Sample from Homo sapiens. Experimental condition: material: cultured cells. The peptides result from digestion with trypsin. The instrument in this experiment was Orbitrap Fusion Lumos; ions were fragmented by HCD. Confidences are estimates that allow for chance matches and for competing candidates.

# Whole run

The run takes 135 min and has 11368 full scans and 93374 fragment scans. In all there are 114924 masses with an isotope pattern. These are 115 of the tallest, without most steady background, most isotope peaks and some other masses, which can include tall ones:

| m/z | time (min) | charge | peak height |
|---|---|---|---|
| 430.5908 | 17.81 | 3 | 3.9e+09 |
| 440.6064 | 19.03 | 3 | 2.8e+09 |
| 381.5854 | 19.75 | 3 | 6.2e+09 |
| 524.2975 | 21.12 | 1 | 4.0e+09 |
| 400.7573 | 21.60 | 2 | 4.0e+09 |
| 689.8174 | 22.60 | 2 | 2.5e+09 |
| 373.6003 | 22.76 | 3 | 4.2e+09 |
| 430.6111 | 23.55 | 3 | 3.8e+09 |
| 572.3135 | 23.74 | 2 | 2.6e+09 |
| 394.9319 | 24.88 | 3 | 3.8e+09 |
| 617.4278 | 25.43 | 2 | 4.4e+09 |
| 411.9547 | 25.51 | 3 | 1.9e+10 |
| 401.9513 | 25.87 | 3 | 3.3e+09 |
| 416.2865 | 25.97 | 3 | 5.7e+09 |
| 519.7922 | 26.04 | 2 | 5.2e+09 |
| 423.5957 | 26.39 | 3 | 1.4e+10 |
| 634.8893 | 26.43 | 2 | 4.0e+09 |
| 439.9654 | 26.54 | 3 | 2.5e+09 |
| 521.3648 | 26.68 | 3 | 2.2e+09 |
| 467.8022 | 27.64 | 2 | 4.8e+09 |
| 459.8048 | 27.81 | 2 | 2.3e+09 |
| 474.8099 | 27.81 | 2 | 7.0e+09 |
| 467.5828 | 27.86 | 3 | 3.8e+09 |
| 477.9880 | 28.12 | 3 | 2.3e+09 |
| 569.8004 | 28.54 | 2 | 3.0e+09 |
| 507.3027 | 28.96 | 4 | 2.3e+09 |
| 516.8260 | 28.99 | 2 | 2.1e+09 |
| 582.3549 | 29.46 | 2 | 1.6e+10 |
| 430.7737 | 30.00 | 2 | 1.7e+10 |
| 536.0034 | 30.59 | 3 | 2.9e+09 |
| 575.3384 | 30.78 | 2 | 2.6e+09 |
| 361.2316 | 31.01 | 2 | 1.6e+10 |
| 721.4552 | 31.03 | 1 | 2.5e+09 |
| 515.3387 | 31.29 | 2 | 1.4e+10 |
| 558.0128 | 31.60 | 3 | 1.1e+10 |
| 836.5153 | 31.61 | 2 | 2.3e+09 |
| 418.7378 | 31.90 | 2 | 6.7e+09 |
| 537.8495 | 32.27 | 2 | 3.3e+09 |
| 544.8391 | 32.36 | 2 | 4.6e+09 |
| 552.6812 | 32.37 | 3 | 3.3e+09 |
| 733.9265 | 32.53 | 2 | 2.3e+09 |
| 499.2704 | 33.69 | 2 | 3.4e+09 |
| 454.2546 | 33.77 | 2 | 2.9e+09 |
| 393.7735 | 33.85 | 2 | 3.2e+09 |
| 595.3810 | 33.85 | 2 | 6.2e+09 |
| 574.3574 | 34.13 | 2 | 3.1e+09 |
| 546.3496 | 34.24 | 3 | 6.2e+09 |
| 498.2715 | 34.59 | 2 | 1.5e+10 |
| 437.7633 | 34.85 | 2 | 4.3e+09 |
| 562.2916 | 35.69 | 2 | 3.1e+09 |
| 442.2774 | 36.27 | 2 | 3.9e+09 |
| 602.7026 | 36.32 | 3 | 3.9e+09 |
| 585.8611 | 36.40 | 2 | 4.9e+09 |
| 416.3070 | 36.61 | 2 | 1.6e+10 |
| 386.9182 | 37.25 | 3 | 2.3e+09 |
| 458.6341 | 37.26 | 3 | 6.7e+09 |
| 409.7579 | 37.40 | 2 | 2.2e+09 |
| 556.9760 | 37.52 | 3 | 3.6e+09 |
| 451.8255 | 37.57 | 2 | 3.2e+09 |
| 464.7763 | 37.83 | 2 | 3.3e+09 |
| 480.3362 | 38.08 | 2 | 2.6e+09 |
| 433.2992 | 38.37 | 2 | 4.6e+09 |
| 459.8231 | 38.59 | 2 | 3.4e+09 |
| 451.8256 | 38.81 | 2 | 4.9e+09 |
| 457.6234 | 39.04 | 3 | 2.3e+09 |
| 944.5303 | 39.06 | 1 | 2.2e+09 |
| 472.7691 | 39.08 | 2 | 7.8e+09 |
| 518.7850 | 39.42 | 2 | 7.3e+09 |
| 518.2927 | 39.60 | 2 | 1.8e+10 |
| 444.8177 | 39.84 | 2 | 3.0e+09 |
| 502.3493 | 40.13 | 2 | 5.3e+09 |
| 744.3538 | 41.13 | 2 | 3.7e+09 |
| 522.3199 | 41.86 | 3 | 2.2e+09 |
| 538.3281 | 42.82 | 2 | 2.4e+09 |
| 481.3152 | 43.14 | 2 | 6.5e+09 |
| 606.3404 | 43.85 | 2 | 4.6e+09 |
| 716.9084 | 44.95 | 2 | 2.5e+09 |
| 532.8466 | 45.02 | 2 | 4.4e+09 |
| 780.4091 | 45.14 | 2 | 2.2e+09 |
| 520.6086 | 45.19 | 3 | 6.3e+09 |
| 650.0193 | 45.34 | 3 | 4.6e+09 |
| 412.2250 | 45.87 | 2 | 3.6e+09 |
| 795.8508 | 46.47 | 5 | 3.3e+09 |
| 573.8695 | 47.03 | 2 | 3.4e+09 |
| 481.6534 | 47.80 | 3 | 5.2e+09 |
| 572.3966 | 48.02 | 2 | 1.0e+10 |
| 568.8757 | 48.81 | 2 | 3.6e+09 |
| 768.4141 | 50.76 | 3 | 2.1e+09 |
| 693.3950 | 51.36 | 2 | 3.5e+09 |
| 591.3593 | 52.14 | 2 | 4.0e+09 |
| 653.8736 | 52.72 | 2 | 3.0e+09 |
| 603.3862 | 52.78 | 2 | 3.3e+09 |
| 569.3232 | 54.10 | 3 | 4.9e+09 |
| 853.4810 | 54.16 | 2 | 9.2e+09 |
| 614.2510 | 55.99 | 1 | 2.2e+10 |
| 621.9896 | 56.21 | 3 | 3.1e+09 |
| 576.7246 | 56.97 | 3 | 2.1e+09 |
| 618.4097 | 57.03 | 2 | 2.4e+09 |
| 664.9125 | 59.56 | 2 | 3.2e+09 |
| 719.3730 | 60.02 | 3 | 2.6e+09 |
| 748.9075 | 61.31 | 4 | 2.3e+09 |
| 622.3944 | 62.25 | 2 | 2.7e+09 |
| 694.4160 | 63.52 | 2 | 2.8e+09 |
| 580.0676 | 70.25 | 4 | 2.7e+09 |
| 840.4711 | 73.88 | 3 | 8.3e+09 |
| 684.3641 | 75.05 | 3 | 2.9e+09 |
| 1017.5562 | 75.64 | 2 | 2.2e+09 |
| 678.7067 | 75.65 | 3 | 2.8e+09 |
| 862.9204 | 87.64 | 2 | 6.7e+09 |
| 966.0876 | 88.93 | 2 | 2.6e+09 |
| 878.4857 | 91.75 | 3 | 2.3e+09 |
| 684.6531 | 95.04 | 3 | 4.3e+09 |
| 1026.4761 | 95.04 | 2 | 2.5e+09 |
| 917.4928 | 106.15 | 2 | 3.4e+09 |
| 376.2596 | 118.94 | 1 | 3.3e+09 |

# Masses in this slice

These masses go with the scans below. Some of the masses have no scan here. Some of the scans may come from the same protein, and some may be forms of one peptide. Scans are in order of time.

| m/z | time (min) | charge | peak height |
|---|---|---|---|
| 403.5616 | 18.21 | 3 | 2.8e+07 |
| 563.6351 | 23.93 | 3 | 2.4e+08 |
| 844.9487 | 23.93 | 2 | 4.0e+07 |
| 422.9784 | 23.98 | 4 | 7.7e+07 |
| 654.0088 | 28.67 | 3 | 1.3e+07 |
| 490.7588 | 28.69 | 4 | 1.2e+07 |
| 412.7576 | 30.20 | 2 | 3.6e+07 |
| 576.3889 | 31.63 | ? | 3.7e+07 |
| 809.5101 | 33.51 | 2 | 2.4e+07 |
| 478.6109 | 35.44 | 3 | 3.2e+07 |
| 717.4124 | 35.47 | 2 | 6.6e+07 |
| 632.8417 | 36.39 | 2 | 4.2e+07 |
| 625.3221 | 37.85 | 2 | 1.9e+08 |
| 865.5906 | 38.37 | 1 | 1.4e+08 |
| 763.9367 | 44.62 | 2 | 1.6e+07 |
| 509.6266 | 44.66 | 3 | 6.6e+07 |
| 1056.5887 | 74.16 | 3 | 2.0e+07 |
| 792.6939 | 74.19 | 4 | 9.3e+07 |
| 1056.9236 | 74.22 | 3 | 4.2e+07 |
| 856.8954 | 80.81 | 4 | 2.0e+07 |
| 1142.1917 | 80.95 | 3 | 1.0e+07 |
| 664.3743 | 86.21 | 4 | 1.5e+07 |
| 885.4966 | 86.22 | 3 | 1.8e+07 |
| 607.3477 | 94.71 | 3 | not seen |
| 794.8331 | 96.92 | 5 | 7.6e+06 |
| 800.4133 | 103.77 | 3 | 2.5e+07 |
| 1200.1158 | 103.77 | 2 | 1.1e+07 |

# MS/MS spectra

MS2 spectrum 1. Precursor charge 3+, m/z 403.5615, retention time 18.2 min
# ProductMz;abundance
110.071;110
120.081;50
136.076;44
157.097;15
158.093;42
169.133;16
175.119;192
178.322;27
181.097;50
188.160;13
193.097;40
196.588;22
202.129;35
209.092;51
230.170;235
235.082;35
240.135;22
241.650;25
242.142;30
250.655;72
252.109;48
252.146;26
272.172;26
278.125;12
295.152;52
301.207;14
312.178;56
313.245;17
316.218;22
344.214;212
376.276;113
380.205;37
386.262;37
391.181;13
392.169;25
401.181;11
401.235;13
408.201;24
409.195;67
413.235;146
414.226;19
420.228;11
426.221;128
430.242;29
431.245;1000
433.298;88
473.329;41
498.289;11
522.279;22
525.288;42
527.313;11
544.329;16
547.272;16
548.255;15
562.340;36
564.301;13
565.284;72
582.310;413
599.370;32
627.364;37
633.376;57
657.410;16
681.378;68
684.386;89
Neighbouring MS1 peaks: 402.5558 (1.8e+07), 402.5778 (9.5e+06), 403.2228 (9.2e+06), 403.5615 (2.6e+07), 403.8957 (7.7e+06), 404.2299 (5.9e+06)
Peak labels:
  175.12 y(1)+ +R
  312.18 y(2)+ +H
  426.22 y(3)+ +N
  525.29 y(4)+ +V
  582.31 y(5)+ +G
  681.38 y(6)+ +V
  344.21 b(1)+ +(tmt)-N
  431.25 b(2)+ +S
  627.36 b(4)+ +PV
  684.39 b(5)+ +G
  158.09 y(1)-NH3+
  295.15 y(2)-NH3+
  409.20 y(3)-NH3+
  565.28 y(5)-NH3+
  413.24 b(2)-H2O+
  316.22 a(1)+
  599.37 a(4)+
  157.10 int VG
  252.11 int NH
  408.20 int GVNH
  110.07 Imm-H
  230.17 intact tag
Leading candidate: (tmt)-NSPVGVNHR
Confidence: 99%
Protein: Mitochondrial import inner membrane translocase subunit Tim17-A (TIMM17A, Q99595)

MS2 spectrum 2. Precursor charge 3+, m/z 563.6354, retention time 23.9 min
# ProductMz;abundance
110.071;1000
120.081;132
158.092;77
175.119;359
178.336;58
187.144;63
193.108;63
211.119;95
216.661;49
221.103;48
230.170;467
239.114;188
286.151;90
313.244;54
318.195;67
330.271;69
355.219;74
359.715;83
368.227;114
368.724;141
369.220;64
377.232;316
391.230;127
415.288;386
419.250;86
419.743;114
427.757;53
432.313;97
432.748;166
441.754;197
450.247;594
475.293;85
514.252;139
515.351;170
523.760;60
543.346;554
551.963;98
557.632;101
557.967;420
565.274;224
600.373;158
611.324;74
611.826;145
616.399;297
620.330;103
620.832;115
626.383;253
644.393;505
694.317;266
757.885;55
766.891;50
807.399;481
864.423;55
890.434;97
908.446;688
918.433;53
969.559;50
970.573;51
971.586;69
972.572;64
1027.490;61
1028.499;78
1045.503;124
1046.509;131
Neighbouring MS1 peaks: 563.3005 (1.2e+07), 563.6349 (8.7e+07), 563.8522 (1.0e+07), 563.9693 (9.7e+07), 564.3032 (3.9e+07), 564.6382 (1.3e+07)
Peak labels:
  175.12 y(1)+ +R
  450.25 y(3)+ +FQ
  565.27 y(4)+ +D
  694.32 y(5)+ +E
  807.40 y(6)+ +L
  908.45 y(7)+ +T
  1045.50 y(8)+ +H
  415.29 b(2)+ +K(tmt)G
  543.35 b(3)+ +Q
  644.39 b(4)+ +T
  391.23 b(5)++ +H
  441.75 b(6)++ +T
  620.33 b(9)++ +LED
  158.09 y(1)-NH3+
  286.15 y(2)-NH3+
  890.43 y(7)-H2O+
  1027.49 y(8)-H2O+
  514.25 y(8)-H2O++
  626.38 b(4)-H2O+
  432.75 b(6)-H2O++
  611.32 b(9)-H2O++
  330.27 a(1)+
  515.35 a(3)+
  616.40 a(4)+
  557.63 precursor-H2O+++
  211.12 int TH-CO
  221.10 int TH-H2O
  239.11 int TH
  110.07 Imm-H
  120.08 Imm-F
  230.17 intact tag
  620.83 b(9)++ 13C
  1028.50 y(8)-H2O+ 13C
  1046.51 y(8)+ 13C
Leading candidate: K(tmt)GQTHTLEDFQR
Confidence: 90%
Could also be: (tmt)-KGQTHTLEDFQR, 5%
Localization is not certain.
Protein: 3-hydroxyacyl-CoA dehydrogenase type-2 (HSD17B10, Q99714)

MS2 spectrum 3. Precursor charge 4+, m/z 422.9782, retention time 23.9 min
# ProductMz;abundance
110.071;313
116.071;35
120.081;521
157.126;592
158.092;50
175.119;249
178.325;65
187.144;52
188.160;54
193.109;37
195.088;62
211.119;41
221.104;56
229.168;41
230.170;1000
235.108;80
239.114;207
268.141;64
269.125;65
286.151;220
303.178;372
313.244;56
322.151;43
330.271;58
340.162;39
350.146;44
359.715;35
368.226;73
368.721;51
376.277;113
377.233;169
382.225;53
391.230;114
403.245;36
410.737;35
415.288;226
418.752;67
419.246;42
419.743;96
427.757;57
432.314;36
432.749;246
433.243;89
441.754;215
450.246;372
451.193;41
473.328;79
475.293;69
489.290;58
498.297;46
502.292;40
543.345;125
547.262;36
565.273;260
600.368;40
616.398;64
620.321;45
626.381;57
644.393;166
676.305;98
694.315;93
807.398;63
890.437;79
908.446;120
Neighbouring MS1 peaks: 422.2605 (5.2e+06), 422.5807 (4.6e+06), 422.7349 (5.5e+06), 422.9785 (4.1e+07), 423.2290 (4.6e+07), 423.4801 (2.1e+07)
Same neutral mass as scan 2, in a different charge state and at about the same time. Shared peaks include that scan's b(5)++, b(6)++, y(1)+, y(3)+, y(4)+, y(5)+, y(6)+ and y(7)+.
Peak labels:
  175.12 y(1)+ +R
  303.18 y(2)+ +Q
  450.25 y(3)+ +F
  565.27 y(4)+ +D
  694.32 y(5)+ +E
  807.40 y(6)+ +L
  908.45 y(7)+ +T
  415.29 b(2)+ +K(tmt)G
  543.35 b(3)+ +Q
  644.39 b(4)+ +T
  391.23 b(5)++ +H
  441.75 b(6)++ +T
  498.30 b(7)++ +L
  158.09 y(1)-NH3+
  286.15 y(2)-NH3+
  547.26 y(4)-H2O+
  676.31 y(5)-H2O+
  890.44 y(7)-H2O+
  626.38 b(4)-H2O+
  382.23 b(5)-H2O++
  432.75 b(6)-H2O++
  433.24 b(6)-NH3++
  489.29 b(7)-H2O++
  330.27 a(1)+
  616.40 a(4)+
  211.12 int TH-CO
  221.10 int TH-H2O
  239.11 int TH
  322.15 int THT-H2O
  340.16 int THT
  110.07 Imm-H
  120.08 Imm-F
  230.17 intact tag
Leading candidate: K(tmt)GQTHTLEDFQR
Confidence: 70%
Could also be: (tmt)-KGQTHTLEDFQR, 25%
Localization is not certain.
Protein: 3-hydroxyacyl-CoA dehydrogenase type-2 (HSD17B10, Q99714)

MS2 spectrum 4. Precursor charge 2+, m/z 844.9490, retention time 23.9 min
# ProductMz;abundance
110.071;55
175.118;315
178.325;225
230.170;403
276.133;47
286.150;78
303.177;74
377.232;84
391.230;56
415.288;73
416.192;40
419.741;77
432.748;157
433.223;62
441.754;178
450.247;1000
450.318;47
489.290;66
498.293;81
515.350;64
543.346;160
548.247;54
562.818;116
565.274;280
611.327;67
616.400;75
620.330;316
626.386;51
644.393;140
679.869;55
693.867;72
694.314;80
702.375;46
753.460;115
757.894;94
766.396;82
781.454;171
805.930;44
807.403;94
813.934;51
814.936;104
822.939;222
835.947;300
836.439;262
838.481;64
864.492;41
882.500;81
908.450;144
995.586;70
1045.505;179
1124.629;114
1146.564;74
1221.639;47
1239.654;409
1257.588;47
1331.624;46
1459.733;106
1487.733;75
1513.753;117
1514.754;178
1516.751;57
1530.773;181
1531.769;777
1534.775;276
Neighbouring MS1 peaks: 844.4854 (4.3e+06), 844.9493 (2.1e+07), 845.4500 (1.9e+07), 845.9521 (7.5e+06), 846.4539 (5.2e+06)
Same neutral mass as scan 2, at another charge and at about the same time. A modification may sit on another residue here, which would move the fragments between the two sites. Recurring here: scan 2's b(9)++, y(1)+, y(3)+, y(4)+, y(5)+, y(6)+, y(7)+ and y(8)+.
Peak labels:
  175.12 y(1)+ +R
  303.18 y(2)+ +Q
  450.25 y(3)+ +F
  565.27 y(4)+ +D
  694.31 y(5)+ +E
  807.40 y(6)+ +L
  908.45 y(7)+ +T
  1045.51 y(8)+ +H
  1146.56 y(9)+ +T
  1331.62 y(11)+ +GQ
  415.29 b(2)+ +(tmt)-KG
  543.35 b(3)+ +Q
  644.39 b(4)+ +T
  781.45 b(5)+ +H
  882.50 b(6)+ +T
  441.75 b(6)++
  995.59 b(7)+ +L
  498.29 b(7)++
  1124.63 b(8)+ +E
  562.82 b(8)++
  1239.65 b(9)+ +D
  620.33 b(9)++
  693.87 b(10)++ +F
  757.89 b(11)++ +Q
  286.15 y(2)-NH3+
  433.22 y(3)-NH3+
  548.25 y(4)-NH3+
  1257.59 y(10)-NH3+
  626.39 b(4)-H2O+
  864.49 b(6)-H2O+
  432.75 b(6)-H2O++
  489.29 b(7)-H2O++
  1221.64 b(9)-H2O+
  611.33 b(9)-H2O++
  515.35 a(3)+
  616.40 a(4)+
  753.46 a(5)+
  835.95 precursor-H2O++
  836.44 precursor-NH3++
  276.13 int FQ
  110.07 Imm-H
  230.17 intact tag
Leading candidate: (tmt)-KGQTHTLEDFQR
Confidence: 95%
Protein: 3-hydroxyacyl-CoA dehydrogenase type-2 (HSD17B10, Q99714)

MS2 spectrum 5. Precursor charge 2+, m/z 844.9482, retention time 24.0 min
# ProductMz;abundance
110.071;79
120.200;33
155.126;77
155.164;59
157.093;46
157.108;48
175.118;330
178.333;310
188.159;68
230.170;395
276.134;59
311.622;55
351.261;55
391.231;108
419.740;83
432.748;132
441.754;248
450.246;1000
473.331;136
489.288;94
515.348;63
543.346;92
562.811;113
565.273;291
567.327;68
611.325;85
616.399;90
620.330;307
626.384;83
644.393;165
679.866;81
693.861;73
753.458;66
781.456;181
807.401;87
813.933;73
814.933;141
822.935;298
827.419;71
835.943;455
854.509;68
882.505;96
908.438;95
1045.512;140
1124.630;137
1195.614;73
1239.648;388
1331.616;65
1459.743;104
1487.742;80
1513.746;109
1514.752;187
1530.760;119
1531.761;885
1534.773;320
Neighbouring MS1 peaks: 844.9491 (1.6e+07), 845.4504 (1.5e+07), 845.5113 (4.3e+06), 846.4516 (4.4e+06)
The same precursor as scan 4 and at about the same time. Shared peaks include that scan's b(10)++, y(1)+, y(3)+, y(4)+, y(6)+, y(7)+, y(8)+ and y(11)+.
Peak labels:
  175.12 y(1)+ +R
  450.25 y(3)+ +FQ
  565.27 y(4)+ +D
  807.40 y(6)+ +LE
  908.44 y(7)+ +T
  1045.51 y(8)+ +H
  1331.62 y(11)+ +GQT
  543.35 b(3)+ +(tmt)-KGQ
  644.39 b(4)+ +T
  781.46 b(5)+ +H
  882.51 b(6)+ +T
  441.75 b(6)++
  1124.63 b(8)+ +LE
  562.81 b(8)++
  1239.65 b(9)+ +D
  620.33 b(9)++
  693.86 b(10)++ +F
  1514.75 b(11)+ +Q
  157.11 y(1)-H2O+
  626.38 b(4)-H2O+
  432.75 b(6)-H2O++
  489.29 b(7)-H2O++
  611.33 b(9)-H2O++
  515.35 a(3)+
  616.40 a(4)+
  753.46 a(5)+
  854.51 a(6)+
  835.94 precursor-H2O++
  276.13 int FQ
  110.07 Imm-H
  230.17 intact tag
Leading candidate: (tmt)-KGQTHTLEDFQR
Confidence: 85%
Could also be: K(tmt)GQTHTLEDFQR, 10%
Localization is not certain.
Protein: 3-hydroxyacyl-CoA dehydrogenase type-2 (HSD17B10, Q99714)

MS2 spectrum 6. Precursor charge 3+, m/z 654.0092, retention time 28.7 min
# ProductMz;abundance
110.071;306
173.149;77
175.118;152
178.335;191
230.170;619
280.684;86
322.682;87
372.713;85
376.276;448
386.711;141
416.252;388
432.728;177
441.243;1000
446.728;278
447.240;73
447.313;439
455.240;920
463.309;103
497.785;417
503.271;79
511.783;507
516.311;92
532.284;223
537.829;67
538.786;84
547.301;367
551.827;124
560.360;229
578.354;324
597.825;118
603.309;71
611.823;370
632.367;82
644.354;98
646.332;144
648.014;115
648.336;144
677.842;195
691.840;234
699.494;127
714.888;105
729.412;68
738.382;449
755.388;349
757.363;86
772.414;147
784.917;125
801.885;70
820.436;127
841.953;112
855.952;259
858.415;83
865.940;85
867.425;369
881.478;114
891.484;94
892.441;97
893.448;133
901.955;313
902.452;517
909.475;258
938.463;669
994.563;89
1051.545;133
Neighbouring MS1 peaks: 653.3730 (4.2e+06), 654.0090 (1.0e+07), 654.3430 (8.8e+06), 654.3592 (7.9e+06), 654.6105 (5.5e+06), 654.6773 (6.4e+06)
Peak labels:
  376.28 y(1)+ +K(tmt)
  447.31 y(2)+ +A
  578.35 y(3)+ +M
  738.38 y(4)+ +C(cam)
  867.43 y(5)+ +E
  938.46 y(6)+ +A
  1051.55 y(7)+ +I
  644.35 b(3)+ +(tmt)-ERE
  322.68 b(3)++
  772.41 b(4)+ +Q
  386.71 b(4)++
  909.48 b(5)+ +H
  455.24 b(5)++
  511.78 b(6)++ +I
  547.30 b(7)++ +A
  611.82 b(8)++ +E
  691.84 b(9)++ +C(cam)
  757.36 b(10)++ +M
  755.39 b(4)-NH3+
  892.44 b(5)-NH3+
  446.73 b(5)-NH3++
  503.27 b(6)-NH3++
  538.79 b(7)-NH3++
  603.31 b(8)-NH3++
  881.48 a(5)+
  648.34 precursor-NH3+++
  110.07 Imm-H
  230.17 intact tag
Leading candidate: (tmt)-EREQHIAEC(cam)MAK(tmt)
Confidence: 98%
Protein: Large ribosomal subunit protein mL64 (GADD45GIP1, Q8TAE8)

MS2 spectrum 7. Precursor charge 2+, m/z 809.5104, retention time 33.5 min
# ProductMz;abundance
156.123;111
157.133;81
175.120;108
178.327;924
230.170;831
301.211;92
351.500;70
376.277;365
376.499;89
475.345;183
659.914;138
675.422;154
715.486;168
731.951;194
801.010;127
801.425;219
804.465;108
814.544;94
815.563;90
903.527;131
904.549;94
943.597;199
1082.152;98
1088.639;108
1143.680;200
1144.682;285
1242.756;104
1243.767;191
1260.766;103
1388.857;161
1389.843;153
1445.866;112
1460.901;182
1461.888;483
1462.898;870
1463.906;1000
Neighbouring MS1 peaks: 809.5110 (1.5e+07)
Peak labels:
  376.28 y(1)+ +K(tmt)
  475.35 y(2)+ +V
  675.42 y(4)+ +AE
  804.47 y(5)+ +E
  903.53 y(6)+ +V
  301.21 b(1)+ +(tmt)-A
  715.49 b(3)+ +GK(tmt)
  814.54 b(4)+ +V
  943.60 b(5)+ +E
  1143.68 b(7)+ +AE
  1242.76 b(8)+ +V
  1243.77 y(7)-NH3+
  801.01 precursor-NH3++
  230.17 intact tag
Leading candidate: (tmt)-AGK(tmt)VEAEVK(tmt)
Confidence: 99%
Protein: Structural maintenance of chromosomes protein 4 (SMC4, Q9NTJ3)

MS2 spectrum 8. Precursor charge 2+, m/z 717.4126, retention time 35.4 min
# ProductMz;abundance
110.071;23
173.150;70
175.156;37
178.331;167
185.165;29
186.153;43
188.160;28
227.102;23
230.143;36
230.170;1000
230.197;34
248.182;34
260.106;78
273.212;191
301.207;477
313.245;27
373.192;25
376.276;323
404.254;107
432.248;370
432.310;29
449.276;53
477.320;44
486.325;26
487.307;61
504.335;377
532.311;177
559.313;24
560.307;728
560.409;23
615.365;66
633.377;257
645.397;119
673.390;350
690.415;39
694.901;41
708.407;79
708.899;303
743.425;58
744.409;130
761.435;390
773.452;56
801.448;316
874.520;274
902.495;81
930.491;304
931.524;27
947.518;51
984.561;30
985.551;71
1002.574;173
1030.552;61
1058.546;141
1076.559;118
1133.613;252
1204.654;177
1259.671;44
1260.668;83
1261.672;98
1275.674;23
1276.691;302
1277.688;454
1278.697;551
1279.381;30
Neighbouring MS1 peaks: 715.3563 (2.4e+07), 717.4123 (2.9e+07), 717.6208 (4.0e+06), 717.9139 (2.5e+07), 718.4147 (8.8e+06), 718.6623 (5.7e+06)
Peak labels:
  376.28 y(1)+ +K(tmt)
  504.34 y(2)+ +Q
  633.38 y(3)+ +E
  761.44 y(4)+ +Q
  874.52 y(5)+ +I
  1002.57 y(6)+ +Q
  1133.61 y(7)+ +M
  301.21 b(1)+ +(tmt)-A
  432.25 b(2)+ +M
  560.31 b(3)+ +Q
  673.39 b(4)+ +I
  801.45 b(5)+ +Q
  930.49 b(6)+ +E
  1058.55 b(7)+ +Q
  486.33 y(2)-H2O+
  487.31 y(2)-NH3+
  615.37 y(3)-H2O+
  743.43 y(4)-H2O+
  744.41 y(4)-NH3+
  984.56 y(6)-H2O+
  985.55 y(6)-NH3+
  273.21 a(1)+
  404.25 a(2)+
  532.31 a(3)+
  645.40 a(4)+
  773.45 a(5)+
  902.50 a(6)+
  1030.55 a(7)+
  708.41 precursor-H2O++
  708.90 precursor-NH3++
  260.11 int MQ
  373.19 int MQI
  230.17 intact tag
Leading candidate: (tmt)-AMQIQEQK(tmt)
Confidence: 99%
Protein: Structural maintenance of chromosomes protein 4 (SMC4, Q9NTJ3)

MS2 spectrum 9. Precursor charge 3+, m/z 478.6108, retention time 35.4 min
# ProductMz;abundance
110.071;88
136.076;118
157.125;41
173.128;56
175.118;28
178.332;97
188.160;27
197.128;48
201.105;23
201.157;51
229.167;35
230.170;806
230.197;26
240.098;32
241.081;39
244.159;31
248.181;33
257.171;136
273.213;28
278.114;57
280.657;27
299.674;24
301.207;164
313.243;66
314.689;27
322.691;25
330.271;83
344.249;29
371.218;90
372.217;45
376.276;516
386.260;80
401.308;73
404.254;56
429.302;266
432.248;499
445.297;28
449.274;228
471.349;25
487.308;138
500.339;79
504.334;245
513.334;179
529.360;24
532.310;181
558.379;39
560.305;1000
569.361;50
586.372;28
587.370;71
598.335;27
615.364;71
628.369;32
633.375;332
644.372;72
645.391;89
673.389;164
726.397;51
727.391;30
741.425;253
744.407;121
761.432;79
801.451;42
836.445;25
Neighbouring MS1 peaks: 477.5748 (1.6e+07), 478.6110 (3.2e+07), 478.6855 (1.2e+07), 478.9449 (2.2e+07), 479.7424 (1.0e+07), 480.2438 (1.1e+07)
The same neutral mass as scan 8, in a different charge state and at about the same time. Recurring here: scan 8's b(2)+, b(3)+, b(4)+, b(5)+, y(1)+, y(2)+, y(3)+ and y(4)+.
Peak labels:
  376.28 y(1)+ +K(tmt)
  504.33 y(2)+ +Q
  633.38 y(3)+ +E
  761.43 y(4)+ +Q
  301.21 b(1)+ +(tmt)-A
  432.25 b(2)+ +M
  560.31 b(3)+ +Q
  673.39 b(4)+ +I
  801.45 b(5)+ +Q
  487.31 y(2)-NH3+
  244.16 y(2)-NH3++
  615.36 y(3)-H2O+
  744.41 y(4)-NH3+
  372.22 y(4)-H2O++
  273.21 a(1)+
  404.25 a(2)+
  532.31 a(3)+
  645.39 a(4)+
  230.17 intact tag
Leading candidate: (tmt)-AMQIQEQK(tmt)
Confidence: 99%
Protein: Structural maintenance of chromosomes protein 4 (SMC4, Q9NTJ3)

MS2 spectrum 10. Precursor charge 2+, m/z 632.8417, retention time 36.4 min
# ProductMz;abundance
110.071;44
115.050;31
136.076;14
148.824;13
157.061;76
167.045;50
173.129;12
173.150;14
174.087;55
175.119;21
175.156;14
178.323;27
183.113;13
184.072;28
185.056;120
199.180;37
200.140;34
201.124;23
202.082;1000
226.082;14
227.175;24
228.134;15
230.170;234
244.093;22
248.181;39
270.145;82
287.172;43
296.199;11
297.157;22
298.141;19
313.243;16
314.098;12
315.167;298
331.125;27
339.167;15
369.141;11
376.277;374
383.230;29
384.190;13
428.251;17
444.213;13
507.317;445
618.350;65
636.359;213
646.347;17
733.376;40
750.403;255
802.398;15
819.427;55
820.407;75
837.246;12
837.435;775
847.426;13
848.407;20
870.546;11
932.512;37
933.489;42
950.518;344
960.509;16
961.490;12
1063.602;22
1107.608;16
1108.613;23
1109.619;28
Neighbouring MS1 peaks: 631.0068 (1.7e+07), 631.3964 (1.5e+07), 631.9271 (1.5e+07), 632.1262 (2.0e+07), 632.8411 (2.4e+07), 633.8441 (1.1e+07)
Peak labels:
  376.28 y(1)+ +K(tmt)
  507.32 y(2)+ +M
  636.36 y(3)+ +E
  750.40 y(4)+ +N
  837.44 y(5)+ +S
  950.52 y(6)+ +L
  1063.60 y(7)+ +I
  202.08 b(2)+ +SN
  315.17 b(3)+ +I
  428.25 b(4)+ +L
  618.35 y(3)-H2O+
  733.38 y(4)-NH3+
  819.43 y(5)-H2O+
  820.41 y(5)-NH3+
  932.51 y(6)-H2O+
  933.49 y(6)-NH3+
  184.07 b(2)-H2O+
  185.06 b(2)-NH3+
  297.16 b(3)-H2O+
  298.14 b(3)-NH3+
  174.09 a(2)+
  287.17 a(3)+
  173.13 int LS-CO
  183.11 int LS-H2O
  199.18 int IL-CO
  200.14 int NI-CO
  201.12 int LS
  226.08 int NE-H2O
  227.18 int IL
  228.13 int NI
  244.09 int NE
  331.13 int SNE
  444.21 int LSNE
  230.17 intact tag
Leading candidate: SNILSNEMK(tmt)
Confidence: 99%
Protein: Structural maintenance of chromosomes protein 4 (SMC4, Q9NTJ3)

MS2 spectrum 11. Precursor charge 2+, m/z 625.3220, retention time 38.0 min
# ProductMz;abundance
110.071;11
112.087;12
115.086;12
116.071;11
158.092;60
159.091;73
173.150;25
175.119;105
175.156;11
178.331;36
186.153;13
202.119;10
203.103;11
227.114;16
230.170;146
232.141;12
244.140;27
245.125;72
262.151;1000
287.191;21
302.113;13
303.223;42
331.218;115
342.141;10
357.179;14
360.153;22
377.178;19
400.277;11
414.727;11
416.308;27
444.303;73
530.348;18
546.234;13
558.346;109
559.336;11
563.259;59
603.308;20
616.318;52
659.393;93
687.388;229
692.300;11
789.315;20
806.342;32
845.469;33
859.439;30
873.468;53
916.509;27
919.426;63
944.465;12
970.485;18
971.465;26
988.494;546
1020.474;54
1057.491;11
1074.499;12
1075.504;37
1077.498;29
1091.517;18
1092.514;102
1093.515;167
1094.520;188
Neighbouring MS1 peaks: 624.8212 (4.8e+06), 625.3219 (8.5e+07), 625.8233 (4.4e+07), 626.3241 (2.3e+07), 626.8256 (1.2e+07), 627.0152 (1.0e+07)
Peak labels:
  175.12 y(1)+ +R
  262.15 y(2)+ +S
  377.18 y(3)+ +D
  563.26 y(4)+ +W
  692.30 y(5)+ +E
  806.34 y(6)+ +N
  919.43 y(7)+ +L
  331.22 b(1)+ +(tmt)-T
  444.30 b(2)+ +L
  558.35 b(3)+ +N
  687.39 b(4)+ +E
  873.47 b(5)+ +W
  988.49 b(6)+ +D
  158.09 y(1)-NH3+
  244.14 y(2)-H2O+
  245.13 y(2)-NH3+
  360.15 y(3)-NH3+
  546.23 y(4)-NH3+
  789.32 y(6)-NH3+
  970.49 b(6)-H2O+
  971.47 b(6)-NH3+
  303.22 a(1)+
  416.31 a(2)+
  530.35 a(3)+
  659.39 a(4)+
  845.47 a(5)+
  616.32 precursor-H2O++
  302.11 int WD
  357.18 int LNE
  112.09 Imm-R-NH3
  159.09 Imm-W
  230.17 intact tag
Leading candidate: (tmt)-TLNEWDSR
Confidence: 99%
Protein: Eukaryotic translation initiation factor 3 subunit D (EIF3D, O15371)

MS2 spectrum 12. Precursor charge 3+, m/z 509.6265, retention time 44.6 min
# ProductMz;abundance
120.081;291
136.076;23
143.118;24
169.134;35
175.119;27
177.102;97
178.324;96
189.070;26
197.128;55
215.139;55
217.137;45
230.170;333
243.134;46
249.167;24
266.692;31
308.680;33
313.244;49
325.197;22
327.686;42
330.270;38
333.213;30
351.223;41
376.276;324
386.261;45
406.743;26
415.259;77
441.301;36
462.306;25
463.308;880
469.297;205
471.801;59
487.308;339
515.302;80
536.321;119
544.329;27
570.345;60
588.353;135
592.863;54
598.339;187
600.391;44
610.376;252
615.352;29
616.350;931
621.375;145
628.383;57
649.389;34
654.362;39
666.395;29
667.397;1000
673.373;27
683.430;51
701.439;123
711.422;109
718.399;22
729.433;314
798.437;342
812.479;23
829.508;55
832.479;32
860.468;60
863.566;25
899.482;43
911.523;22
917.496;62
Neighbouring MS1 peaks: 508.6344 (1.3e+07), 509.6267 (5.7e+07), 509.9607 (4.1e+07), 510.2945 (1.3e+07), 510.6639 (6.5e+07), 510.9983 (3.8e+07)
Peak labels:
  376.28 y(1)+ +K(tmt)
  463.31 y(2)+ +S
  610.38 y(3)+ +F
  667.40 y(4)+ +G
  798.44 y(5)+ +M
  911.52 y(6)+ +L
  487.31 b(2)+ +EK(tmt)
  616.35 b(3)+ +E
  308.68 b(3)++
  729.43 b(4)+ +L
  860.47 b(5)+ +M
  917.50 b(6)+ +G
  649.39 y(4)-H2O+
  325.20 y(4)-H2O++
  469.30 b(2)-H2O+
  598.34 b(3)-H2O+
  711.42 b(4)-H2O+
  899.48 b(6)-H2O+
  588.35 a(3)+
  701.44 a(4)+
  832.48 a(5)+
  189.07 int MG
  215.14 int EL-CO
  243.13 int EL
  600.39 int K(tmt)EL
  120.08 Imm-F
  230.17 intact tag
Leading candidate: EK(tmt)ELMGFSK(tmt)
Confidence: 99%
Protein: Structural maintenance of chromosomes protein 4 (SMC4, Q9NTJ3)

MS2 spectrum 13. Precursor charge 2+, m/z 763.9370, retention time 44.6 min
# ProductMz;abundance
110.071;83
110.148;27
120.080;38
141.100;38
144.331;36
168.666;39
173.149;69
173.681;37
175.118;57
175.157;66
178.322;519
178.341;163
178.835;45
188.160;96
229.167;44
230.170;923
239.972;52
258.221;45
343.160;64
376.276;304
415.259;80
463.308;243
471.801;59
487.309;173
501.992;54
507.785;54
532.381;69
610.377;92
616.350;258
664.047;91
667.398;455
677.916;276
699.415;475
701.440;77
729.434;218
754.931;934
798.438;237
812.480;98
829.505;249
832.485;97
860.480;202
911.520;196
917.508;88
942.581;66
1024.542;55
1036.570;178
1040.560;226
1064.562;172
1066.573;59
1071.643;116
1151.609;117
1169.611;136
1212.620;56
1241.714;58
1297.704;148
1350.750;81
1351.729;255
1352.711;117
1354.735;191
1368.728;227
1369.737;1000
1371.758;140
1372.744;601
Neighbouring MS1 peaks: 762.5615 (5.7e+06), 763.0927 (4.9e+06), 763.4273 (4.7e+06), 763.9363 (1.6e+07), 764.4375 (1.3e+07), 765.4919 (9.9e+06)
The same neutral mass as scan 12, in a different charge state and at about the same time. The peaks in common include scan 12's b(4)+, b(5)+, y(1)+, y(2)+, y(3)+, y(4)+, y(5)+ and y(6)+.
Peak labels:
  376.28 y(1)+ +K(tmt)
  463.31 y(2)+ +S
  610.38 y(3)+ +F
  667.40 y(4)+ +G
  798.44 y(5)+ +M
  911.52 y(6)+ +L
  1040.56 y(7)+ +E
  699.42 y(8)++ +K(tmt)
  487.31 b(2)+ +EK(tmt)
  616.35 b(3)+ +E
  729.43 b(4)+ +L
  860.48 b(5)+ +M
  1064.56 b(7)+ +GF
  1151.61 b(8)+ +S
  701.44 a(4)+
  832.49 a(5)+
  1036.57 a(7)+
  754.93 precursor-H2O++
  120.08 Imm-F
  230.17 intact tag
Leading candidate: EK(tmt)ELMGFSK(tmt)
Confidence: 99%
Protein: Structural maintenance of chromosomes protein 4 (SMC4, Q9NTJ3)

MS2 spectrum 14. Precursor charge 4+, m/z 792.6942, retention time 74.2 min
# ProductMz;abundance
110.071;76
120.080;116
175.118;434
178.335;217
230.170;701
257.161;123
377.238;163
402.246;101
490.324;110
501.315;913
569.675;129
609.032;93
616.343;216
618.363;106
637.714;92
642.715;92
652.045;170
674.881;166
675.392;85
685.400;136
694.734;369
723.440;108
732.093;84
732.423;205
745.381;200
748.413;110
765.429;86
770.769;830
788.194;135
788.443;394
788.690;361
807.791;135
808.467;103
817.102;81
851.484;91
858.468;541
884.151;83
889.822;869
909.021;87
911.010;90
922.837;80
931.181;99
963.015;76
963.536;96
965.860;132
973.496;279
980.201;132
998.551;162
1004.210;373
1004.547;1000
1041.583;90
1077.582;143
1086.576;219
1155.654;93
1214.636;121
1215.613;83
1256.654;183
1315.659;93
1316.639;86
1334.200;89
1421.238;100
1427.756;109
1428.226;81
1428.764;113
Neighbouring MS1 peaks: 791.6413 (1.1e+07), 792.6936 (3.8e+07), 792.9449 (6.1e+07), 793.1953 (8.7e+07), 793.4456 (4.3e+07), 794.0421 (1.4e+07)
Peak labels:
  175.12 y(1)+ +R
  402.25 y(3)+ +QV
  501.32 y(4)+ +V
  616.34 y(5)+ +D
  745.38 y(6)+ +E
  858.47 y(7)+ +L
  973.50 y(8)+ +D
  1086.58 y(9)+ +L
  1214.64 y(10)+ +Q
  931.18 y(19)+++
  377.24 b(1)+ +(tmt)-F
  490.32 b(2)+ +I
  748.41 b(4)+ +EE
  674.88 b(7)++ +NK(tmt)E
  618.36 b(9)+++ +K(tmt)F
  652.05 b(10)+++ +T
  1041.58 b(11)++ +Q
  694.73 b(11)+++
  732.42 b(12)+++ +L
  1155.65 b(13)++ +D
  770.77 b(13)+++
  808.47 b(14)+++ +L
  851.48 b(15)+++ +E
  889.82 b(16)+++ +D
  922.84 b(17)+++ +V
  998.55 b(19)+++ +QV
  257.16 y(2)-NH3+
  788.19 precursor-H2O++++
  788.44 precursor-NH3++++
  120.08 Imm-F
  230.17 intact tag
  788.69 precursor-NH3++++ 13C
Leading candidate: (tmt)-FIEENK(tmt)EK(tmt)FTQLDLEDVQVR
Confidence: 99%
Protein: Structural maintenance of chromosomes protein 4 (SMC4, Q9NTJ3)

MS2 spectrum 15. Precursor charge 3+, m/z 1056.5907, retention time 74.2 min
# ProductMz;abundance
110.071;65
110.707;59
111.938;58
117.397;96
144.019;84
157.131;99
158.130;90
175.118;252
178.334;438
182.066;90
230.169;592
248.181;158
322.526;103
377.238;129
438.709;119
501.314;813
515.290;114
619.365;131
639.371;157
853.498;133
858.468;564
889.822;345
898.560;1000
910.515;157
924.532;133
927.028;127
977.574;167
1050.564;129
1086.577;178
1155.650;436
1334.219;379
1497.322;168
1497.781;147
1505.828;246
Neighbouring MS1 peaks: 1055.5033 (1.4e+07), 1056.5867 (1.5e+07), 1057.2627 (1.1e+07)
Same neutral mass as scan 14, at another charge and at about the same time. The peaks in common include that scan's b(1)+, b(13)++, y(1)+, y(4)+, y(7)+ and y(9)+.
Peak labels:
  175.12 y(1)+ +R
  501.31 y(4)+ +VQV
  858.47 y(7)+ +LED
  1086.58 y(9)+ +LD
  910.52 y(13)++
  377.24 b(1)+ +(tmt)-F
  619.37 b(3)+ +IE
  853.50 b(8)++
  927.03 b(9)++ +F
  977.57 b(10)++ +T
  1155.65 b(13)++ +QLD
  1334.22 b(16)++ +LED
  1497.32 b(19)++ +VQV
  230.17 intact tag
Leading candidate: (tmt)-FIEENK(tmt)EK(tmt)FTQLDLEDVQVR
Confidence: 99%
Protein: Structural maintenance of chromosomes protein 4 (SMC4, Q9NTJ3)

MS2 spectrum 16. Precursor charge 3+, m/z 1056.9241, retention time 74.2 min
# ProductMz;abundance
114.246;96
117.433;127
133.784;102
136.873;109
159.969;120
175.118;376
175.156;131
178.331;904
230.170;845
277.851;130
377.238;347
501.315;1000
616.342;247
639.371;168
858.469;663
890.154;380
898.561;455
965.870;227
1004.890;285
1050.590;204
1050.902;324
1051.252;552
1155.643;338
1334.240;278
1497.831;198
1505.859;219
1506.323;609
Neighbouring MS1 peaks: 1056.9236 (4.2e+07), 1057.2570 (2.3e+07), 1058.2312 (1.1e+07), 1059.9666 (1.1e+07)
Peak labels:
  175.12 y(1)+ +R
  501.32 y(4)+ +VQV
  616.34 y(5)+ +D
  858.47 y(7)+ +LE
  377.24 b(1)+ +(tmt)-F
  1155.64 b(13)++
  1334.24 b(16)++ +LED
  1050.59 precursor-H2O+++
  1050.90 precursor-NH3+++
  230.17 intact tag
Leading candidate: (tmt)-FIEENK(tmt)EK(tmt)FTQLDLEDVQVR isolated at M+1
Confidence: 90%
Protein: Structural maintenance of chromosomes protein 4 (SMC4, Q9NTJ3)

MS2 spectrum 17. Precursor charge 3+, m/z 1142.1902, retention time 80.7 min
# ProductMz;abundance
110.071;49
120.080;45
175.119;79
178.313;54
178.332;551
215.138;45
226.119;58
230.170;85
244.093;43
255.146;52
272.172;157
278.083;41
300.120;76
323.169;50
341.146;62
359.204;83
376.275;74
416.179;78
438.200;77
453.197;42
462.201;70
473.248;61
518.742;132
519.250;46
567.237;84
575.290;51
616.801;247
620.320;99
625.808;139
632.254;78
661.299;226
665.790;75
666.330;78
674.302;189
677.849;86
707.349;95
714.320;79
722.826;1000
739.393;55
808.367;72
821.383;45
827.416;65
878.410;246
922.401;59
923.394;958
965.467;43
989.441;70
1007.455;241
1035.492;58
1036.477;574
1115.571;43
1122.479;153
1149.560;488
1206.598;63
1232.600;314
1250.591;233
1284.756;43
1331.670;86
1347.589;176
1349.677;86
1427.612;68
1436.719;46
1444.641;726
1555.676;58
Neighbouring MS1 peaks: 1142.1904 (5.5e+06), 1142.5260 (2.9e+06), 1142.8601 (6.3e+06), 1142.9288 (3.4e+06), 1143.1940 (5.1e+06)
Peak labels:
  175.12 y(1)+ +R
  272.17 y(2)+ +P
  359.20 y(3)+ +S
  473.25 y(4)+ +N
  620.32 y(5)+ +F
  707.35 y(6)+ +S
  821.38 y(7)+ +N
  878.41 y(8)+ +G
  1007.46 y(9)+ +E
  1122.48 y(10)+ +D
  1347.59 y(12)+ +PQ
  674.30 y(12)++
  1444.64 y(13)+ +P
  722.83 y(13)++
  661.30 b(4)+
  808.37 b(5)+ +F
  923.39 b(6)+ +D
  1036.48 b(7)+ +L
  1149.56 b(8)+ +L
  1349.68 b(10)+ +TV
  1436.72 b(11)+ +S
  255.15 y(2)-NH3+
  989.44 y(9)-H2O+
  665.79 y(12)-NH3++
  1427.61 y(13)-NH3+
  714.32 y(13)-NH3++
  1555.68 y(14)-H2O+
  1232.60 b(9)-H2O+
  1331.67 b(10)-H2O+
  215.14 int LT
  226.12 int PQ
  244.09 int NE
  323.17 int PPQ
  341.15 int NEP
  416.18 int ETAN
  438.20 int NEPP
  567.24 int PPQDE
  120.08 Imm-F
  230.17 intact tag
Leading candidate: (tmt)-DNSDFDLLTVSETANEPPQDEGNSFNSPR
Confidence: 99%
Protein: Eukaryotic translation initiation factor 3 subunit D (EIF3D, O15371)

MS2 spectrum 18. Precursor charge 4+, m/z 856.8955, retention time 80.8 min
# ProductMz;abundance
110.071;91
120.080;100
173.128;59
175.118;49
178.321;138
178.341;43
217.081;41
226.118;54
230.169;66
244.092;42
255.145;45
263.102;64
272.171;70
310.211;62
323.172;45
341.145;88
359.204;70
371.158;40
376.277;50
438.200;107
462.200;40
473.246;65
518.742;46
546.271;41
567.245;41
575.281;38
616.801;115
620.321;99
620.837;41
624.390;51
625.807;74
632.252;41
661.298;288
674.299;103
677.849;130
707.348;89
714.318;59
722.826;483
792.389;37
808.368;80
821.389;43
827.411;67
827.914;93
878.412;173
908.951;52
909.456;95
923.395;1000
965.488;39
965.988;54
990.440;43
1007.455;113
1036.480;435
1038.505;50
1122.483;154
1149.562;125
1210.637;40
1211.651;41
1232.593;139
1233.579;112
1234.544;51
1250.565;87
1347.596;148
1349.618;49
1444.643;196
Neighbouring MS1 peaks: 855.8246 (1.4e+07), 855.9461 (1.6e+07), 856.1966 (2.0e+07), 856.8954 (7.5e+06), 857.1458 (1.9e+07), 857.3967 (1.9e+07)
The same neutral mass as scan 17, at another charge and at about the same time. Shared peaks include scan 17's y(7)+, y(8)+, y(9)+, y(10)+, y(12)+, y(12)++, y(13)+ and y(13)++.
Peak labels:
  175.12 y(1)+ +R
  272.17 y(2)+ +P
  359.20 y(3)+ +S
  473.25 y(4)+ +N
  620.32 y(5)+ +F
  707.35 y(6)+ +S
  821.39 y(7)+ +N
  878.41 y(8)+ +G
  1007.46 y(9)+ +E
  1122.48 y(10)+ +D
  1347.60 y(12)+ +PQ
  674.30 y(12)++
  1444.64 y(13)+ +P
  722.83 y(13)++
  546.27 b(3)+ +(tmt)-DNS
  661.30 b(4)+ +D
  808.37 b(5)+ +F
  923.40 b(6)+ +D
  1036.48 b(7)+ +L
  1149.56 b(8)+ +L
  255.15 y(2)-NH3+
  714.32 y(13)-NH3++
  1232.59 b(9)-H2O+
  1233.58 b(9)-NH3+
  217.08 int SE
  226.12 int PQ
  244.09 int NE
  263.10 int DF
  323.17 int PPQ
  341.15 int NEP
  438.20 int NEPP
  120.08 Imm-F
  230.17 intact tag
Leading candidate: (tmt)-DNSDFDLLTVSETANEPPQDEGNSFNSPR
Confidence: 99%
Protein: Eukaryotic translation initiation factor 3 subunit D (EIF3D, O15371)

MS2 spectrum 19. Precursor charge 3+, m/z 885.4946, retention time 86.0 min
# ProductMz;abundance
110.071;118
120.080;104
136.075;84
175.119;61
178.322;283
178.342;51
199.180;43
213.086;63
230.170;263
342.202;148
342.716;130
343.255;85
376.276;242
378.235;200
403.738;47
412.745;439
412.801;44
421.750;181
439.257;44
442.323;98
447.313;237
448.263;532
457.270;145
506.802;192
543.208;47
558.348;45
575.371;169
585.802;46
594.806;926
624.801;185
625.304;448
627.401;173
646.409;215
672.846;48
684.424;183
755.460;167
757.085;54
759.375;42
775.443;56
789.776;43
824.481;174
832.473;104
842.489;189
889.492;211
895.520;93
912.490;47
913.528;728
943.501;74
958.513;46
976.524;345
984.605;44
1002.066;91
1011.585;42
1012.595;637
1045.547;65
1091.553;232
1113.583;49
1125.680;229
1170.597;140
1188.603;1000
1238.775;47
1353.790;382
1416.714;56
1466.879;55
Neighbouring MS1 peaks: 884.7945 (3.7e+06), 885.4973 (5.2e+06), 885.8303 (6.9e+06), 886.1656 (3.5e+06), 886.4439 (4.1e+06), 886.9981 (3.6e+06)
Peak labels:
  376.28 y(1)+ +K(tmt)
  447.31 y(2)+ +A
  575.37 y(3)+ +Q
  646.41 y(4)+ +A
  775.44 y(5)+ +E
  832.47 y(6)+ +G
  889.49 y(7)+ +G
  976.52 y(8)+ +S
  1091.55 y(9)+ +N(deam)
  1188.60 y(10)+ +P
  594.81 y(10)++
  1416.71 y(12)+ +DL
  343.26 b(1)+ +(tmt)-L
  442.32 b(2)+ +V
  627.40 b(4)+ +GQ
  684.42 b(5)+ +G
  755.46 b(6)+ +A
  842.49 b(7)+ +S
  913.53 b(8)+ +A
  1012.60 b(9)+ +V
  1125.68 b(10)+ +L
  1238.78 b(11)+ +L
  1353.79 b(12)+ +D
  1466.88 b(13)+ +L
  558.35 y(3)-NH3+
  958.51 y(8)-H2O+
  1170.60 y(10)-H2O+
  585.80 y(10)-H2O++
  824.48 b(7)-H2O+
  895.52 b(8)-H2O+
  984.61 a(9)+
  213.09 int PN(deam)
  342.20 int LLD
  439.26 int LDLP
  543.21 int PN(deam)SGGE
  230.17 intact tag
Leading candidate: (tmt)-LVGQGASAVLLDLPN(deam)SGGEAQAK(tmt)
Confidence: 99%
Protein: 3-hydroxyacyl-CoA dehydrogenase type-2 (HSD17B10, Q99714)

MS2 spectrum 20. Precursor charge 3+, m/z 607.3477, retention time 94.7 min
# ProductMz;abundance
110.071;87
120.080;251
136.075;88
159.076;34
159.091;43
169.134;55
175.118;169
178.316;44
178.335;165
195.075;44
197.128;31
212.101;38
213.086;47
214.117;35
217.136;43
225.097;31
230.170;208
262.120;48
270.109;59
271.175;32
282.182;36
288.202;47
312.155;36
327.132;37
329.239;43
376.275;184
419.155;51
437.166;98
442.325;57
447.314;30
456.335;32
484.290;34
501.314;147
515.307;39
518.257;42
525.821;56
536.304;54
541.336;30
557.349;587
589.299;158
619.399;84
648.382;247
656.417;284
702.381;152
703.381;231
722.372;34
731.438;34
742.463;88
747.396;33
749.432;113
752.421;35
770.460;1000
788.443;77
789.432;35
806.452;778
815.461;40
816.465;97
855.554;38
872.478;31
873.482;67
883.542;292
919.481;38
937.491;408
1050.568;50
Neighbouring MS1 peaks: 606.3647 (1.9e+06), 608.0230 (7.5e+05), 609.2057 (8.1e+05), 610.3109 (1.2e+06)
Peak labels:
  175.12 y(1)+ +R
  288.20 y(2)+ +I
  501.31 y(4)+ +NV
  648.38 y(5)+ +F
  749.43 y(6)+ +T
  806.45 y(7)+ +G
  937.49 y(8)+ +M
  1050.57 y(9)+ +L
  329.24 b(1)+ +(tmt)-V
  442.33 b(2)+ +L
  557.35 b(3)+ +D
  656.42 b(4)+ +V
  770.46 b(5)+ +N
  883.54 b(6)+ +L
  271.18 y(2)-NH3+
  484.29 y(4)-NH3+
  788.44 y(7)-H2O+
  919.48 y(8)-H2O+
  742.46 a(5)+
  855.55 a(6)+
  159.08 int GT
  214.12 int VN
  262.12 int FN
  120.08 Imm-F
  230.17 intact tag
Leading candidate: (tmt)-VLDVNLMGTFNVIR
Confidence: 99%
Protein: 3-hydroxyacyl-CoA dehydrogenase type-2 (HSD17B10, Q99714)

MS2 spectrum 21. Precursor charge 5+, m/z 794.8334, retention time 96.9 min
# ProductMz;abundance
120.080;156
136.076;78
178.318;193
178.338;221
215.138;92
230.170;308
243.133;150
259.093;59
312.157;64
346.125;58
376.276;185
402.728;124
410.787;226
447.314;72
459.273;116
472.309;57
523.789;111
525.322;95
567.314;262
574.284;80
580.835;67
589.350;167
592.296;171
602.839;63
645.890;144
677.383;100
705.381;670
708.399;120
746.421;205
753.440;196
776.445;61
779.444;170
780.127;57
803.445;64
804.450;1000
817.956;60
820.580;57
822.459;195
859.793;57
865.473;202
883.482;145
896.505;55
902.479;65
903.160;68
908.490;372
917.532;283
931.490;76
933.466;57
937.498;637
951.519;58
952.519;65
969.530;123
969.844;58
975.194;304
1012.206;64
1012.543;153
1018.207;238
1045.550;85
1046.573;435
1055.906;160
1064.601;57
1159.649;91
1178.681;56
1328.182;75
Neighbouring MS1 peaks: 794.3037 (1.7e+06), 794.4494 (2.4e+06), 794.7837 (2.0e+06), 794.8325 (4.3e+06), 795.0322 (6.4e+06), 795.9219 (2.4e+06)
Peak labels:
  376.28 y(1)+ +K(tmt)
  410.79 y(3)++ +SK(tmt)
  525.32 y(5)++ +ND
  589.35 y(6)++ +Q
  645.89 y(7)++ +L
  753.44 y(9)++ +SQ
  817.96 y(10)++ +E
  883.48 y(11)++ +M
  746.42 y(13)+++ +NK(tmt)
  779.44 y(14)+++ +V
  822.46 y(15)+++ +E
  865.47 y(16)+++ +E
  908.49 y(17)+++ +E
  937.50 y(18)+++ +S
  975.19 y(19)+++ +I
  1018.21 y(20)+++ +E
  1055.91 y(21)+++ +I
  592.30 b(4)+
  705.38 b(5)+ +L
  804.45 b(6)+ +V
  917.53 b(7)+ +I
  1046.57 b(8)+ +E
  1159.65 b(9)+ +I
  580.84 y(6)-NH3++
  574.28 b(4)-H2O+
  677.38 a(5)+
  215.14 int IE-CO
  243.13 int IE
  259.09 int EE
  346.13 int SEE
  472.31 int NK(tmt)
  230.17 intact tag
Leading candidate: (tmt)-MGSSLVIEISEEEVNK(tmt)MESQLQNDSK(tmt)K(tmt) isolated at M+1
Confidence: 98%
Protein: Structural maintenance of chromosomes protein 4 (SMC4, Q9NTJ3)

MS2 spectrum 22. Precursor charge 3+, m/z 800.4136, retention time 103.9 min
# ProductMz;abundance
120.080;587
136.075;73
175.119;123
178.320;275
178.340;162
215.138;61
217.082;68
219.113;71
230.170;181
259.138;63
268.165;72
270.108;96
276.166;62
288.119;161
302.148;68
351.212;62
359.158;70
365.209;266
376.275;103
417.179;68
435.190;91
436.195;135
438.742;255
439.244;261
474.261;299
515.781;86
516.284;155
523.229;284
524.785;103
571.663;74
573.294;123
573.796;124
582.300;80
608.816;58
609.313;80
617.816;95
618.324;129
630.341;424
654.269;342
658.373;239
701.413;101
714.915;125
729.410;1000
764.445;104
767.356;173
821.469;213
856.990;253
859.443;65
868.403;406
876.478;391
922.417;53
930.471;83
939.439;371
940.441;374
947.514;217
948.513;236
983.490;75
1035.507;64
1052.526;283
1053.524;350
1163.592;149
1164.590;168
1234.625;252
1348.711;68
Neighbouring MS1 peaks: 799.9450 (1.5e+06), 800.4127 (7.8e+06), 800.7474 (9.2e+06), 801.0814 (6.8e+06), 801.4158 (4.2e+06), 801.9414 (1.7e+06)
Peak labels:
  175.12 y(1)+ +R
  276.17 y(2)+ +T
  436.20 y(3)+ +C(cam)
  523.23 y(4)+ +S
  654.27 y(5)+ +M
  767.36 y(6)+ +L
  868.40 y(7)+ +T
  939.44 y(8)+ +A
  1052.53 y(9)+ +L
  630.34 b(4)+
  729.41 b(5)+ +V
  876.48 b(6)+ +F
  947.51 b(7)+ +A
  1163.59 b(9)+ +TD
  1234.63 b(10)+ +A
  259.14 y(2)-NH3+
  922.42 y(8)-NH3+
  859.44 b(6)-NH3+
  701.41 a(5)+
  215.14 int TL
  217.08 int TD
  219.11 int FA
  270.11 int ATD-H2O
  288.12 int ATD
  359.16 int ATDA
  435.19 int FATD
  120.08 Imm-F
  230.17 intact tag
  940.44 y(8)+ 13C
  948.51 b(7)+ 13C
  1053.52 y(9)+ 13C
  1164.59 b(9)+ 13C
Leading candidate: (tmt)-TQGNVFATDAILATLMSC(cam)TR
Confidence: 99%
Protein: Eukaryotic translation initiation factor 3 subunit D (EIF3D, O15371)

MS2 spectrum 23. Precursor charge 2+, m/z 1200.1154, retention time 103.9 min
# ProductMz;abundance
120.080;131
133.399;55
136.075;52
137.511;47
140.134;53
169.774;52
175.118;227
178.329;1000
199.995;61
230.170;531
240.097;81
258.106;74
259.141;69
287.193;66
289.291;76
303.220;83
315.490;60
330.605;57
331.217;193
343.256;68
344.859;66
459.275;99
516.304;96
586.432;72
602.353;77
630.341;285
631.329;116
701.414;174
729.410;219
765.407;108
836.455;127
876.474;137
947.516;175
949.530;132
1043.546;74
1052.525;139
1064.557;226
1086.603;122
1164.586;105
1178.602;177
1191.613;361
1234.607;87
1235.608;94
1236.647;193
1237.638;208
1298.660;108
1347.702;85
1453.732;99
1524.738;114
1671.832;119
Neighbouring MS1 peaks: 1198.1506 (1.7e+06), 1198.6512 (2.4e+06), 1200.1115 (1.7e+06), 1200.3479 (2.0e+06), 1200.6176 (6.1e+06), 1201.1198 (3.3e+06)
The same neutral mass as scan 22, at another charge and at about the same time. Recurring here: scan 22's b(4)+, b(5)+, b(6)+, b(7)+, b(10)+, y(1)+ and y(9)+.
Peak labels:
  175.12 y(1)+ +R
  1052.53 y(9)+
  1236.65 y(11)+ +AI
  331.22 b(1)+ +(tmt)-T
  459.28 b(2)+ +Q
  516.30 b(3)+ +G
  630.34 b(4)+ +N
  729.41 b(5)+ +V
  876.47 b(6)+ +F
  947.52 b(7)+ +A
  1234.61 b(10)+ +TDA
  1347.70 b(11)+ +I
  259.14 y(2)-NH3+
  303.22 a(1)+
  701.41 a(5)+
  1191.61 precursor-NH3++
  120.08 Imm-F
  230.17 intact tag
  1235.61 b(10)+ 13C
Leading candidate: (tmt)-TQGNVFATDAILATLMSC(cam)TR
Confidence: 99%
Protein: Eukaryotic translation initiation factor 3 subunit D (EIF3D, O15371)

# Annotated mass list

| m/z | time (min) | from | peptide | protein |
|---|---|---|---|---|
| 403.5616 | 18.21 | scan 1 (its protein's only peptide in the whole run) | (tmt)-NSPVGVNHR | TIMM17A (rests on one peptide) |
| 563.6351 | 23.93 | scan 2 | K(tmt)GQTHTLEDFQR (site uncertain) | HSD17B10 |
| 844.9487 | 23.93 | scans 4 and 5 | (tmt)-KGQTHTLEDFQR | HSD17B10 |
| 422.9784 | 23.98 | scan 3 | K(tmt)GQTHTLEDFQR (site uncertain) | HSD17B10 |
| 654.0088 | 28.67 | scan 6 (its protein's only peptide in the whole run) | (tmt)-EREQHIAEC(cam)MAK(tmt) | GADD45GIP1 (rests on one peptide) |
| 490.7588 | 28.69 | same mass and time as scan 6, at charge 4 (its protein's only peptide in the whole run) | (tmt)-EREQHIAEC(cam)MAK(tmt) | GADD45GIP1 (rests on one peptide) |
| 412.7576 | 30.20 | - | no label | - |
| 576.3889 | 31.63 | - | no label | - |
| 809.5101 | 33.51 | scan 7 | (tmt)-AGK(tmt)VEAEVK(tmt) | SMC4 |
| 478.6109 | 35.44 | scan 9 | (tmt)-AMQIQEQK(tmt) | SMC4 |
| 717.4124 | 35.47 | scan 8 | (tmt)-AMQIQEQK(tmt) | SMC4 |
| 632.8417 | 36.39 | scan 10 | SNILSNEMK(tmt) | SMC4 |
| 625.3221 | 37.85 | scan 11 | (tmt)-TLNEWDSR | EIF3D |
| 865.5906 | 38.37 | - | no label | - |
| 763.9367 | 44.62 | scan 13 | EK(tmt)ELMGFSK(tmt) | SMC4 |
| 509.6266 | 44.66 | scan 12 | EK(tmt)ELMGFSK(tmt) | SMC4 |
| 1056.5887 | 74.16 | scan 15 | (tmt)-FIEENK(tmt)EK(tmt)FTQLDLEDVQVR | SMC4 |
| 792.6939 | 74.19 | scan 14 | (tmt)-FIEENK(tmt)EK(tmt)FTQLDLEDVQVR | SMC4 |
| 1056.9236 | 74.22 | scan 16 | (tmt)-FIEENK(tmt)EK(tmt)FTQLDLEDVQVR isolated at M+1 | SMC4 |
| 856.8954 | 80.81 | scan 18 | (tmt)-DNSDFDLLTVSETANEPPQDEGNSFNSPR | EIF3D |
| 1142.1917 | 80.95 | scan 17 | (tmt)-DNSDFDLLTVSETANEPPQDEGNSFNSPR | EIF3D |
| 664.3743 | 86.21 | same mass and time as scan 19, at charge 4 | (tmt)-LVGQGASAVLLDLPN(deam)SGGEAQAK(tmt) | HSD17B10 |
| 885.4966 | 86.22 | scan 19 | (tmt)-LVGQGASAVLLDLPN(deam)SGGEAQAK(tmt) | HSD17B10 |
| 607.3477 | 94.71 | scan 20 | (tmt)-VLDVNLMGTFNVIR | HSD17B10 |
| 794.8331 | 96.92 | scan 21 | (tmt)-MGSSLVIEISEEEVNK(tmt)MESQLQNDSK(tmt)K(tmt) isolated at M+1 | SMC4 |
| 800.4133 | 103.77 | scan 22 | (tmt)-TQGNVFATDAILATLMSC(cam)TR | EIF3D |
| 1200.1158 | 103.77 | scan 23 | (tmt)-TQGNVFATDAILATLMSC(cam)TR | EIF3D |

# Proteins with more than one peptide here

- Scans 2, 3, 4, 5, 19 and 20: 3 peptides of 3-hydroxyacyl-CoA dehydrogenase type-2 (HSD17B10, Q99714). These scans cover residues 30-52 and 105-130 of its 261 residues.
- Scans 7, 8, 9, 10, 12, 13, 14, 15, 16 and 21: 6 peptides of Structural maintenance of chromosomes protein 4 (SMC4, Q9NTJ3). These scans cover residues 355-363, 382-401, 482-490, 763-797 and 877-885 of its 1288 residues.
- Scans 11, 17, 18, 22 and 23: 3 peptides of Eukaryotic translation initiation factor 3 subunit D (EIF3D, O15371). These scans cover residues 241-260, 282-310 and 395-402 of its 548 residues.